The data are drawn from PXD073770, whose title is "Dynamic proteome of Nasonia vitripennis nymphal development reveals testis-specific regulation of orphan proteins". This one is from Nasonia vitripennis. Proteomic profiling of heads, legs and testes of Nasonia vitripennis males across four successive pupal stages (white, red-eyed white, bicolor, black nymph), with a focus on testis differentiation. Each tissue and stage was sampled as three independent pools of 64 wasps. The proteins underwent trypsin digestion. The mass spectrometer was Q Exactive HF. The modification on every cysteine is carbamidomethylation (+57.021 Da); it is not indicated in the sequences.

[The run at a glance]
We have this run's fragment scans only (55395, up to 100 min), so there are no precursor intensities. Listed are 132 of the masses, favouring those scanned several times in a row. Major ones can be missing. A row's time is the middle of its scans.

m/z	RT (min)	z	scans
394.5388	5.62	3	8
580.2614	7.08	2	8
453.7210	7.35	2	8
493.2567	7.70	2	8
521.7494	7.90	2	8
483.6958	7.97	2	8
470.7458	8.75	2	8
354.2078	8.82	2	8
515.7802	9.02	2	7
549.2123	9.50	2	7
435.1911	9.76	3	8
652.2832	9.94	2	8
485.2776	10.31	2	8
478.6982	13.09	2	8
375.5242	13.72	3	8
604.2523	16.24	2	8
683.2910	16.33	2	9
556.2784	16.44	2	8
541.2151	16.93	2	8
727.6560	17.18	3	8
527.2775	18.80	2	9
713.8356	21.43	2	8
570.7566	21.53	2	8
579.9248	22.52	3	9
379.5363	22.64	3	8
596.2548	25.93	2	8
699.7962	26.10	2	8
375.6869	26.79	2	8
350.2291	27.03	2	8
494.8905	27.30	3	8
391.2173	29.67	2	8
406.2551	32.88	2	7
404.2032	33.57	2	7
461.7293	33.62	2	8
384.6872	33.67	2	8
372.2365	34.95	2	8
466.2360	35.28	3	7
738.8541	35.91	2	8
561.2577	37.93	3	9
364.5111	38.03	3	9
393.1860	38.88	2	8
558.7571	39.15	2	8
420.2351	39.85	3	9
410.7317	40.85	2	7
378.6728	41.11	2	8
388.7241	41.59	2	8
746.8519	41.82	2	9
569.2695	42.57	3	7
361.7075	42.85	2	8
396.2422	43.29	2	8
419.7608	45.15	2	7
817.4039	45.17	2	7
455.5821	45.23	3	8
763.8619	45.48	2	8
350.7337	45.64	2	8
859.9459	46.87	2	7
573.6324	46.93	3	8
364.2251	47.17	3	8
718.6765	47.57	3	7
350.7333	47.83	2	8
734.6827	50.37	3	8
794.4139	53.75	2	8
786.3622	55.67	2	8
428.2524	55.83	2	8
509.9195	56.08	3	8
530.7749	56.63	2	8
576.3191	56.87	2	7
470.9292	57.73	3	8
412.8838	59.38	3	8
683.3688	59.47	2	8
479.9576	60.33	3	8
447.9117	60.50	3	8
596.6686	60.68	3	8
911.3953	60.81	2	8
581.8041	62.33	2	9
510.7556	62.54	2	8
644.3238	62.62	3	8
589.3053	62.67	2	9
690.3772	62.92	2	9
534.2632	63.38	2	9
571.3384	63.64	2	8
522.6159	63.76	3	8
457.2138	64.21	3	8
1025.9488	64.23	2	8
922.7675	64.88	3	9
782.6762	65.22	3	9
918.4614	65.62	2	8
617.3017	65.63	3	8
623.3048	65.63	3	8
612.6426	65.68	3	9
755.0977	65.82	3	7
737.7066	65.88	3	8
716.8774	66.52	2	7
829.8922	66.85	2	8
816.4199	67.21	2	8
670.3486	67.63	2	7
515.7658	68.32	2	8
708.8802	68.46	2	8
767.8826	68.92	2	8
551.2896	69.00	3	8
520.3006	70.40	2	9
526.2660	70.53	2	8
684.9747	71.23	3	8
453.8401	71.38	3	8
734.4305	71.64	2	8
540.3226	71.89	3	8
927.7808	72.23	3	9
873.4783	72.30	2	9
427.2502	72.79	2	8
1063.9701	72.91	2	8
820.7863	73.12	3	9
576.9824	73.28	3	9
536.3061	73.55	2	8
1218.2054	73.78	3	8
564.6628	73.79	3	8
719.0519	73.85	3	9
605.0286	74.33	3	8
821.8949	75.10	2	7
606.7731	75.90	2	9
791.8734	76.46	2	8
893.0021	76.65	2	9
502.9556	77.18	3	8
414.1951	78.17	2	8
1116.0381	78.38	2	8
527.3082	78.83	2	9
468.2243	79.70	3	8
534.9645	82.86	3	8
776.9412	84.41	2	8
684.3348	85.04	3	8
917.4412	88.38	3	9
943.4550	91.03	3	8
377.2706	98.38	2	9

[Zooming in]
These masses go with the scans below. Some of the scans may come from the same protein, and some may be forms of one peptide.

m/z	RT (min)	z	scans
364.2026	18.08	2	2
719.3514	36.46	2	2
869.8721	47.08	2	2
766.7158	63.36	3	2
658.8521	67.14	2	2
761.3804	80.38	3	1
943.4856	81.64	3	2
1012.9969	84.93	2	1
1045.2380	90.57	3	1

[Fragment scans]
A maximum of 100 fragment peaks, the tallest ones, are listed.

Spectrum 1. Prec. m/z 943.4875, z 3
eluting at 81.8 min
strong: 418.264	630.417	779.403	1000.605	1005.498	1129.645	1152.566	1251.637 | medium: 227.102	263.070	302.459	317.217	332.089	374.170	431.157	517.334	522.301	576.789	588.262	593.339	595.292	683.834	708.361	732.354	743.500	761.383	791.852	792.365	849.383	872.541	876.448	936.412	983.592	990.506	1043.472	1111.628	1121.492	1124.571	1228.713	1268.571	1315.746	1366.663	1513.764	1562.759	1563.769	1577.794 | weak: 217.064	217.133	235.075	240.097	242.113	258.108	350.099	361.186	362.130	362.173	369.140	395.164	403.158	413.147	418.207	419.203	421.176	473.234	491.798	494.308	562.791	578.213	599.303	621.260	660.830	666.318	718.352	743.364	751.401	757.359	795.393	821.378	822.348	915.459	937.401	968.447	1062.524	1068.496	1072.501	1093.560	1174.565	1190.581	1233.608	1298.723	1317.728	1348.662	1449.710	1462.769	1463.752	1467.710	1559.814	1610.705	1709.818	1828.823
Peak annotations: 317.22 [y3 +GIK], 418.26 [y4 +T], 517.33 [y5 +V], 630.42 [y6 +L], 743.50 [y7 +I], 872.54 [y8 +E], 1000.61 [y9 +Q], 1129.65 [y10 +E], 1228.71 [y11 +V], 1315.75 [y12 +S], 1462.77 [y13 +M(+15.99)], 1577.79 [y14 +D], 522.30 [b5], 593.34 [b6 +A], 708.36 [b7 +D], 779.40 [b8 +A], 876.45 [b9 +P], 1005.50 [b10 +E], 1152.57 [b11 +F], 576.79 [b11++], 1251.64 [b12 +V], 1366.66 [b13 +D], 683.83 [b13++], 757.36 [b14++ +M(+15.99)], 1828.82 [b17 +SVE], 1043.47 [b19++ +QE], 491.80 [y9-H2O++], 1111.63 [y10-H2O], 1298.72 [y12-NH3], 1348.66 [b13-H2O], 494.31 [a5], 1124.57 [a11], 217.06 [int M(+15.99)S-H2O], 227.10 [int PE], 235.08 [int M(+15.99)S], 240.10 [int EQ-H2O], 258.11 [int EQ], 263.07 [int DM(+15.99)], 332.09 [int DM(+15.99)S-H2O], 350.10 [int DM(+15.99)S], 362.17 [int FVD], 374.17 [int PEF], 395.16 [int HADA], 588.26 [int PEFVD]
Candidate: LASIHADAPEFVDM(+15.99)SVEQEILVTGIK, 0.99

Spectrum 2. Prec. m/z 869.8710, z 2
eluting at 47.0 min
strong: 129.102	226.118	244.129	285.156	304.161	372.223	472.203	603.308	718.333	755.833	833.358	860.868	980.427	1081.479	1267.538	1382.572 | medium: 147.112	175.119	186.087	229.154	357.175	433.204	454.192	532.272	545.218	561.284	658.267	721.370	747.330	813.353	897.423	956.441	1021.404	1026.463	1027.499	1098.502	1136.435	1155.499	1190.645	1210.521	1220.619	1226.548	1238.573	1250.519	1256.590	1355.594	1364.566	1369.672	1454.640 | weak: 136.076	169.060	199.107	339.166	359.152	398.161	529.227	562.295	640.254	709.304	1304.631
Peak annotations: 175.12 [y1 +R], 304.16 [y2 +E], 433.20 [y3 +E], 532.27 [y4 +V], 603.31 [y5 +A], 718.33 [y6 +D], 833.36 [y7 +D], 980.43 [y8 +F], 1081.48 [y9 +T], 1210.52 [y10 +E], 1267.54 [y11 +G], 1382.57 [y12 +D], 755.83 [y13++ +K], 813.35 [y14++ +D], 357.18 [b3 +(+42.01)-ADK], 472.20 [b4 +D], 529.23 [b5 +G], 658.27 [b6 +E], 1021.40 [b9 +TFD], 1136.44 [b10 +D], 1250.52 [y11-NH3], 1364.57 [y12-H2O], 747.33 [y13-NH3++], 339.17 [b3-H2O], 454.19 [b4-H2O], 640.25 [b6-H2O], 860.87 [precursor-H2O++], 244.13 [int DK], 359.15 [int DKD]
Candidate: (+42.01)-ADKDGETFDDAVEER, 0.99

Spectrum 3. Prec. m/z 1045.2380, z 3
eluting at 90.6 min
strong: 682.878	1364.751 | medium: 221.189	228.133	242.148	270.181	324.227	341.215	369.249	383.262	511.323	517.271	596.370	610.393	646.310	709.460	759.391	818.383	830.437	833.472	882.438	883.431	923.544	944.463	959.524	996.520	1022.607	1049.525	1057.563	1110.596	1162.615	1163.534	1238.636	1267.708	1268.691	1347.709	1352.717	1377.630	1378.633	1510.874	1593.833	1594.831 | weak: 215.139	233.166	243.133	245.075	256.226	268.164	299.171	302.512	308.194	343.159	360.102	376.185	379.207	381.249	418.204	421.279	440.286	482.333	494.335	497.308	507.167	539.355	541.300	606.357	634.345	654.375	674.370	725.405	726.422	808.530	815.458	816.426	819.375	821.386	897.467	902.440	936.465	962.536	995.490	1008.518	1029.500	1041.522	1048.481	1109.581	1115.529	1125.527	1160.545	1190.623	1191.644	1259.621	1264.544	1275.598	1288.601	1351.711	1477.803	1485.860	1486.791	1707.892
Peak annotations: 418.20 [y3 +QDR], 517.27 [y4 +V], 646.31 [y5 +E], 759.39 [y6 +L], 830.44 [y7 +A], 944.46 [y8 +N], 1057.56 [y9 +L], 1267.71 [y11 +PI], 634.35 [y11++], 1364.75 [y12 +P], 682.88 [y12++], 270.18 [b3 +VVA], 369.25 [b4 +V], 482.33 [b5 +I], 539.36 [b6 +G], 610.39 [b7 +A], 709.46 [b8 +V], 808.53 [b9 +V], 923.54 [b10 +D], 1022.61 [b11 +V], 1347.71 [y12-NH3], 674.37 [y12-NH3++], 215.14 [int EL-CO], 228.13 [int VQ], 242.15 [int IGA], 243.13 [int EL], 245.08 [int DE], 299.17 [int LNA], 308.19 [int LPP], 324.23 [int PIL], 341.22 [int ILN], 343.16 [int DVQ], 360.10 [int DDE], 383.26 [int VAVI], 421.28 [int LPPI], 606.36 [int PPILNA]
Candidate: VVAVIGAVVDVQFDDELPPILNALEVQDR, 0.90

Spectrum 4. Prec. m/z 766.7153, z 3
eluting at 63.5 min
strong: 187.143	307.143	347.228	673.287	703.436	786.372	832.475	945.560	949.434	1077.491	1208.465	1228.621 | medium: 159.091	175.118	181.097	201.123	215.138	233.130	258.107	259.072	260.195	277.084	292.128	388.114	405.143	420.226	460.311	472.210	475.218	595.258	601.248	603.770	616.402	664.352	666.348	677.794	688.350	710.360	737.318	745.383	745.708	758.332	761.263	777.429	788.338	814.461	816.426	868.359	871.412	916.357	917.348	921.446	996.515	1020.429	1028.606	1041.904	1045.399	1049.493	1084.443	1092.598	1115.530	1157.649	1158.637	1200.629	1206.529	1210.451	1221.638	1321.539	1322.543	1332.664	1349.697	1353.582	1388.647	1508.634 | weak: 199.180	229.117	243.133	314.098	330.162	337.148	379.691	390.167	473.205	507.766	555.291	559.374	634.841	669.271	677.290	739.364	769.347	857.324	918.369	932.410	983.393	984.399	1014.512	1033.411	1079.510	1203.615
Peak annotations: 260.20 [y2 +LK], 347.23 [y3 +S], 460.31 [y4 +I], 559.37 [y5 +V], 616.40 [y6 +G], 703.44 [y7 +S], 832.48 [y8 +E], 945.56 [y9 +I], 1092.60 [y10 +M(+15.99)], 1221.64 [y11 +E], 1349.70 [y12 +Q], 673.29 [b6], 337.15 [b6++], 786.37 [b7 +L], 949.43 [b8 +Y], 475.22 [b8++], 1077.49 [b9 +Q], 1206.53 [b10 +E], 603.77 [b10++], 1353.58 [b11 +M(+15.99)], 677.29 [b11++], 814.46 [y8-H2O], 1203.62 [y11-H2O], 1332.66 [y12-NH3], 666.35 [y12-H2O++], 769.35 [b7-NH3], 932.41 [b8-NH3], 595.26 [b10-NH3++], 921.45 [a8], 1049.49 [a9], 745.38 [precursor-CH4SO+++], 201.12 [int IS], 215.14 [int IE-CO], 229.12 [int DL], 243.13 [int IE], 258.11 [int QE], 259.07 [int EM(+15.99)-H2O], 277.08 [int EM(+15.99)], 292.13 [int YQ], 390.17 [int EM(+15.99)I], 405.14 [int QEM(+15.99)]
Candidate: TREGNDLYQEM(+15.99)IESGVISLK, 0.99

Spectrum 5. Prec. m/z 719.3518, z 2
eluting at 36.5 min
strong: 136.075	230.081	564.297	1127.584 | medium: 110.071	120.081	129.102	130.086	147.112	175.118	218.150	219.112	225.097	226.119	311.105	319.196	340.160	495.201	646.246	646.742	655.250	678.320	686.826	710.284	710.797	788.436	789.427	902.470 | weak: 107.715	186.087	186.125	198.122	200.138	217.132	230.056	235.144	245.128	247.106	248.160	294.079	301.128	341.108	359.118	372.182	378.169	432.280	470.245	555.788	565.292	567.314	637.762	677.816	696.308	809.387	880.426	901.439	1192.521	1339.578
Peak annotations: 147.11 [y1 +K], 248.16 [y2 +T], 319.20 [y3 +A], 432.28 [y4 +I], 788.44 [y7 +PCV], 902.47 [y8 +N], 1127.58 [y10 +PQ], 564.30 [y10++], 311.11 [b2 +YM(+15.99)], 129.10 [y1-H2O], 130.09 [y1-NH3], 555.79 [y10-NH3++], 247.11 [b2-CH4SO], 340.16 [int PQN], 470.25 [int PCVI], 696.31 [int PQNPCV], 136.08 [Imm-Y]
Candidate: YM(+15.99)PQNPCVIATK, 0.90

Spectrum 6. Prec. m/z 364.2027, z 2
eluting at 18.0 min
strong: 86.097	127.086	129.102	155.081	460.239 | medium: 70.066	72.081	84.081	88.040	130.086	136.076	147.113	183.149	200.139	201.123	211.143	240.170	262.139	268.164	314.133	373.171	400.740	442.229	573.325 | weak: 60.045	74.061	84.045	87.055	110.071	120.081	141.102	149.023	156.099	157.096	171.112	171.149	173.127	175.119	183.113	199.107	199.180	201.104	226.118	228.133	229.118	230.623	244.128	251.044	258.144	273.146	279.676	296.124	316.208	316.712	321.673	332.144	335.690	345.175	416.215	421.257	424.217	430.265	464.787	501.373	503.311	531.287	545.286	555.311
Peak annotations: 147.11 [y1 +K], 262.14 [y2 +D], 460.24 [y4 +PT], 230.62 [y4++], 573.33 [y5 +I], 335.69 [y6++ +P], 155.08 [b2 +GP], 268.16 [b3 +I], 129.10 [y1-H2O], 130.09 [y1-NH3], 244.13 [y2-H2O], 345.18 [y3-H2O], 442.23 [y4-H2O], 555.31 [y5-H2O], 127.09 [a2], 240.17 [a3], 171.11 [int PT-CO], 183.15 [int PI-CO], 199.11 [int PT], 211.14 [int PI], 296.12 [int PTD-H2O], 314.13 [int PTD], 70.07 [Imm-P], 74.06 [Imm-T], 84.08 [Imm-K-NH3], 86.10 [Imm-L/I], 88.04 [Imm-D]
Candidate: GPIPTDK, 0.70

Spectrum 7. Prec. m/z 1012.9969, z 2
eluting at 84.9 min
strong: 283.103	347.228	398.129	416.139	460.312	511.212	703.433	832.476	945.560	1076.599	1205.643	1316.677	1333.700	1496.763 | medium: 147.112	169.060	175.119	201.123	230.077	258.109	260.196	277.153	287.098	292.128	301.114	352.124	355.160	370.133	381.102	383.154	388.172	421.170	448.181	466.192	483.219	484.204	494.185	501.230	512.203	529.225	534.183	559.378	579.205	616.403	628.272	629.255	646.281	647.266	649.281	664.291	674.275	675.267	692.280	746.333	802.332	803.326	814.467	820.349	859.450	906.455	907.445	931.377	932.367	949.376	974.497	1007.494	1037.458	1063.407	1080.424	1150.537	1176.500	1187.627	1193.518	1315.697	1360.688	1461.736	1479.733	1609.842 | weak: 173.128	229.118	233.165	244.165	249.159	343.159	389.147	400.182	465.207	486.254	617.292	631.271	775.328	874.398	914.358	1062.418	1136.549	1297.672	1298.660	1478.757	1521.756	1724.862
Compared with scan 4, this peptide measures about 273.14 Da lighter. Shared peaks include that scan's y2, y3, y4, y5, y6, y7, y8 and y9. Moved by the same mass: that scan's b11 to 1080.42 (b9 here).
Peak annotations: 147.11 [y1 +K], 260.20 [y2 +L], 347.23 [y3 +S], 460.31 [y4 +I], 559.38 [y5 +V], 616.40 [y6 +G], 703.43 [y7 +S], 832.48 [y8 +E], 945.56 [y9 +I], 1076.60 [y10 +M], 1205.64 [y11 +E], 1333.70 [y12 +Q], 1496.76 [y13 +Y], 1609.84 [y14 +L], 1724.86 [y15 +D], 301.11 [b3 +EGN], 416.14 [b4 +D], 529.23 [b5 +L], 692.28 [b6 +Y], 820.35 [b7 +Q], 1080.42 [b9 +EM], 1193.52 [b10 +I], 814.47 [y8-H2O], 1187.63 [y11-H2O], 1315.70 [y12-H2O], 1316.68 [y12-NH3], 1478.76 [y13-H2O], 1479.73 [y13-NH3], 169.06 [b2-H2O], 283.10 [b3-H2O], 398.13 [b4-H2O], 511.21 [b5-H2O], 512.20 [b5-NH3], 674.28 [b6-H2O], 675.27 [b6-NH3], 802.33 [b7-H2O], 803.33 [b7-NH3], 931.38 [b8-H2O], 932.37 [b8-NH3], 1062.42 [b9-H2O], 1063.41 [b9-NH3], 501.23 [a5], 664.29 [a6], 173.13 [int IS-CO], 201.12 [int IS], 229.12 [int DL], 230.08 [int ND], 249.16 [int LY-CO], 258.11 [int QE], 277.15 [int LY], 287.10 [int GND], 292.13 [int YQ], 343.16 [int NDL], 389.15 [int QEM], 400.18 [int GNDL], 421.17 [int YQE]
Candidate: EGNDLYQEMIESGVISLK, 0.99

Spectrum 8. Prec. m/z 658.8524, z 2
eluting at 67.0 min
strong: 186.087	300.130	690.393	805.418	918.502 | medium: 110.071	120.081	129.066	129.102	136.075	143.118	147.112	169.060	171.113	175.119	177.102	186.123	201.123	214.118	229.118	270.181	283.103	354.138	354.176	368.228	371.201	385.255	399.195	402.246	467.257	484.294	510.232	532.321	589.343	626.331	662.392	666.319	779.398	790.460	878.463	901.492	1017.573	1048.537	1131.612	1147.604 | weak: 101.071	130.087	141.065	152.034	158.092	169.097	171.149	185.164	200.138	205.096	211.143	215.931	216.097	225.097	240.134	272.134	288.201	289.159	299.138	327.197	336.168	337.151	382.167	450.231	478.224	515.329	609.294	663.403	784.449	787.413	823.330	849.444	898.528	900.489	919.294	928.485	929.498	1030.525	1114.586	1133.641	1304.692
Peak annotations: 175.12 [y1 +R], 288.20 [y2 +I], 385.26 [y3 +P], 532.32 [y4 +F], 589.34 [y5 +G], 690.39 [y6 +T], 805.42 [y7 +D], 918.50 [y8 +L], 1017.57 [y9 +V], 1131.61 [y10 +N], 186.09 [b2 +GQ], 300.13 [b3 +N], 399.20 [b4 +V], 368.23 [y3-NH3], 787.41 [y7-H2O], 900.49 [y8-H2O], 1114.59 [y10-NH3], 169.06 [b2-NH3], 283.10 [b3-NH3], 382.17 [b4-NH3], 609.29 [b6-H2O], 158.09 [a2], 272.13 [a3], 371.20 [a4], 177.10 [int GF-CO], 186.12 [int NV-CO], 201.12 [int LD-CO], 205.10 [int GF], 211.14 [int PI], 214.12 [int NV], 229.12 [int LD], 101.07 [Imm-Q], 120.08 [Imm-F]
Candidate: GQNVLDTGFPIR, 0.99
Probable second peptide in the scan: GIVEEQFILNR (2+, m/z 659.36): 171.11 [b2], 270.18 [b3], 289.16 [y2], 402.25 [y3], 515.33 [y4], 790.46 [y6], 1048.54 [y8], 1147.60 [y9]

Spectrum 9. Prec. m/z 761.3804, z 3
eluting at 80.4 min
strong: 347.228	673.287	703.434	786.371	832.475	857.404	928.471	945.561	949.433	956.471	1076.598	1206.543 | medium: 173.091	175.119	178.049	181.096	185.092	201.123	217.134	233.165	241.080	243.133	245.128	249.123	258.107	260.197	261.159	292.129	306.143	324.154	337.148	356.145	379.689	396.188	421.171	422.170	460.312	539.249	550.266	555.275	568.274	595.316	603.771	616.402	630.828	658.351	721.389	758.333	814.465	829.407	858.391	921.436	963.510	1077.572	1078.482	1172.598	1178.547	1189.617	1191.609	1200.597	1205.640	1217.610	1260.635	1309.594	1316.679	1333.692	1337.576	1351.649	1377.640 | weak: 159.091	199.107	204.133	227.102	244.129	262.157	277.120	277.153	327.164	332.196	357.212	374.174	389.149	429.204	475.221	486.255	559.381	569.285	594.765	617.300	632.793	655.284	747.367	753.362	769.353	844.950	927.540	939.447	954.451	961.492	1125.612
Relative to scan 4, the neutral mass is about 16.00 Da lighter. The peaks in common include scan 4's y2, y3, y4, y5, y6, y7, y8 and y9. Shifted by that mass: that scan's b11 to 1337.58, y10 to 1076.60, y11 to 1205.64, y12 to 1333.69.
Peak annotations: 260.20 [y2 +LK], 347.23 [y3 +S], 460.31 [y4 +I], 559.38 [y5 +V], 616.40 [y6 +G], 703.43 [y7 +S], 832.48 [y8 +E], 945.56 [y9 +I], 1076.60 [y10 +M], 1205.64 [y11 +E], 1333.69 [y12 +Q], 673.29 [b6], 337.15 [b6++], 786.37 [b7 +L], 949.43 [b8 +Y], 475.22 [b8++], 539.25 [b9++ +Q], 1206.54 [b10 +E], 603.77 [b10++], 1337.58 [b11 +M], 814.47 [y8-H2O], 927.54 [y9-H2O], 1316.68 [y12-NH3], 658.35 [y12-H2O++], 655.28 [b6-H2O], 594.77 [b10-H2O++], 921.44 [a8], 1178.55 [a10], 201.12 [int IS], 243.13 [int IE], 244.13 [int SGV], 258.11 [int QE], 277.15 [int LY], 292.13 [int YQ], 357.21 [int SGVI], 374.17 [int EMI], 389.15 [int QEM], 421.17 [int YQE]
Candidate: TREGNDLYQEMIESGVISLK, 0.99
Probable second peptide in the scan: IFAPEEISAM(+15.99)VLGK (2+, m/z 760.91): 204.13 [y2], 261.16 [b2], 332.20 [b3], 721.39 [y7], 963.51 [y9], 1189.62 [y11]

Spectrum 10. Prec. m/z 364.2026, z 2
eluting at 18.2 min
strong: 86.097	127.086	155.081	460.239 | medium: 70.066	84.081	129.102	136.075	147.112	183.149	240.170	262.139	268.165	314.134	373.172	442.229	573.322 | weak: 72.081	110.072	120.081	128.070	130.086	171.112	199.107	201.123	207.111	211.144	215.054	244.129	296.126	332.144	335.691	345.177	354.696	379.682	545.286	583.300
Peak annotations: 147.11 [y1 +K], 262.14 [y2 +D], 460.24 [y4 +PT], 573.32 [y5 +I], 335.69 [y6++ +P], 155.08 [b2 +GP], 268.17 [b3 +I], 129.10 [y1-H2O], 130.09 [y1-NH3], 244.13 [y2-H2O], 345.18 [y3-H2O], 442.23 [y4-H2O], 127.09 [a2], 240.17 [a3], 171.11 [int PT-CO], 183.15 [int PI-CO], 199.11 [int PT], 211.14 [int PI], 296.13 [int PTD-H2O], 314.13 [int PTD], 70.07 [Imm-P], 84.08 [Imm-K-NH3], 86.10 [Imm-L/I]
Candidate: GPIPTDK, 0.85

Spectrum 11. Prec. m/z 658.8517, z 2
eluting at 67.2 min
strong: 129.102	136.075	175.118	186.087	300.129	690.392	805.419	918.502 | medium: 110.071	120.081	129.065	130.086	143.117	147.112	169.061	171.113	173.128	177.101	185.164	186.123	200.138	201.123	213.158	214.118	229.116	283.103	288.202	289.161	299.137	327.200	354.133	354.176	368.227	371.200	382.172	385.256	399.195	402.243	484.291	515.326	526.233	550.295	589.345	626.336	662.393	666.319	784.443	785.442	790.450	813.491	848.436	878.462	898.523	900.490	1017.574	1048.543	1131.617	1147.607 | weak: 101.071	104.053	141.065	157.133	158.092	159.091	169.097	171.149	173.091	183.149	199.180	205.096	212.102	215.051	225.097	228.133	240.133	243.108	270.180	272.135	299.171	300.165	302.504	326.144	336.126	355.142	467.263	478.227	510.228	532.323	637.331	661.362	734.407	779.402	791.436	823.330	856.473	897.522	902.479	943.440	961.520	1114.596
The same precursor as scan 8 and at about the same time. Shared peaks include scan 8's y3, y4, y5, y6, y7, y8, y9 and y10.
Peak annotations: 175.12 [y1 +R], 288.20 [y2 +I], 385.26 [y3 +P], 532.32 [y4 +F], 589.35 [y5 +G], 690.39 [y6 +T], 805.42 [y7 +D], 918.50 [y8 +L], 1017.57 [y9 +V], 1131.62 [y10 +N], 186.09 [b2 +GQ], 300.13 [b3 +N], 399.20 [b4 +V], 368.23 [y3-NH3], 900.49 [y8-H2O], 1114.60 [y10-NH3], 169.06 [b2-NH3], 283.10 [b3-NH3], 382.17 [b4-NH3], 158.09 [a2], 272.14 [a3], 371.20 [a4], 177.10 [int GF-CO], 185.16 [int VL-CO], 186.12 [int NV-CO], 201.12 [int LD-CO], 205.10 [int GF], 213.16 [int VL], 214.12 [int NV], 229.12 [int LD], 243.11 [int QN], 327.20 [int NVL], 101.07 [Imm-Q], 120.08 [Imm-F]
Candidate: GQNVLDTGFPIR, 0.99
Probable second peptide in the scan: GIVEEQFILNR (2+, m/z 659.36): 171.11 [b2], 270.18 [b3], 289.16 [y2], 402.24 [y3], 515.33 [y4], 662.39 [y5], 790.45 [y6], 1048.54 [y8], 1147.61 [y9]

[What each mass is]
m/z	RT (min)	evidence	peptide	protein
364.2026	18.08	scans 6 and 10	GPIPTDK	ATP synthase subunit beta (A0A7M6UFJ1)
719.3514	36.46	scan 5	YM(+15.99)PQNPCVIATK	Histone-binding protein RBBP4-like N-terminal domain-containing protein (A0A7M7GL06)
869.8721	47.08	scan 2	(+42.01)-ADKDGETFDDAVEER	Histone-binding protein RBBP4-like N-terminal domain-containing protein (A0A7M7GL06)
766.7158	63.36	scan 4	TREGNDLYQEM(+15.99)IESGVISLK	ATP synthase subunit beta (A0A7M6UFJ1)
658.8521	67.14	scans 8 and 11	GQNVLDTGFPIR	ATP synthase subunit beta (A0A7M6UFJ1)
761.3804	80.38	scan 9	TREGNDLYQEMIESGVISLK	ATP synthase subunit beta (A0A7M6UFJ1)
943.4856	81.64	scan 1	LASIHADAPEFVDM(+15.99)SVEQEILVTGIK	ATP synthase subunit beta (A0A7M6UFJ1)
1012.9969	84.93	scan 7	EGNDLYQEMIESGVISLK	ATP synthase subunit beta (A0A7M6UFJ1)
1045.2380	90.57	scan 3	VVAVIGAVVDVQFDDELPPILNALEVQDR	ATP synthase subunit beta (A0A7M6UFJ1)

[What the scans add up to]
- Scans 1, 3, 4, 7, 8, 9, 10 and 11: 6 peptides of ATP synthase subunit beta (A0A7M6UFJ1). These scans cover residues 54-82, 113-124, 147-179 and 231-250 of its 517 residues. Scan 6 may belong here too.
- Scans 2 and 5: 2 peptides of Histone-binding protein RBBP4-like N-terminal domain-containing protein (100116553, A0A7M7GL06). These scans cover residues 2-16 and 133-144 of its 427 residues.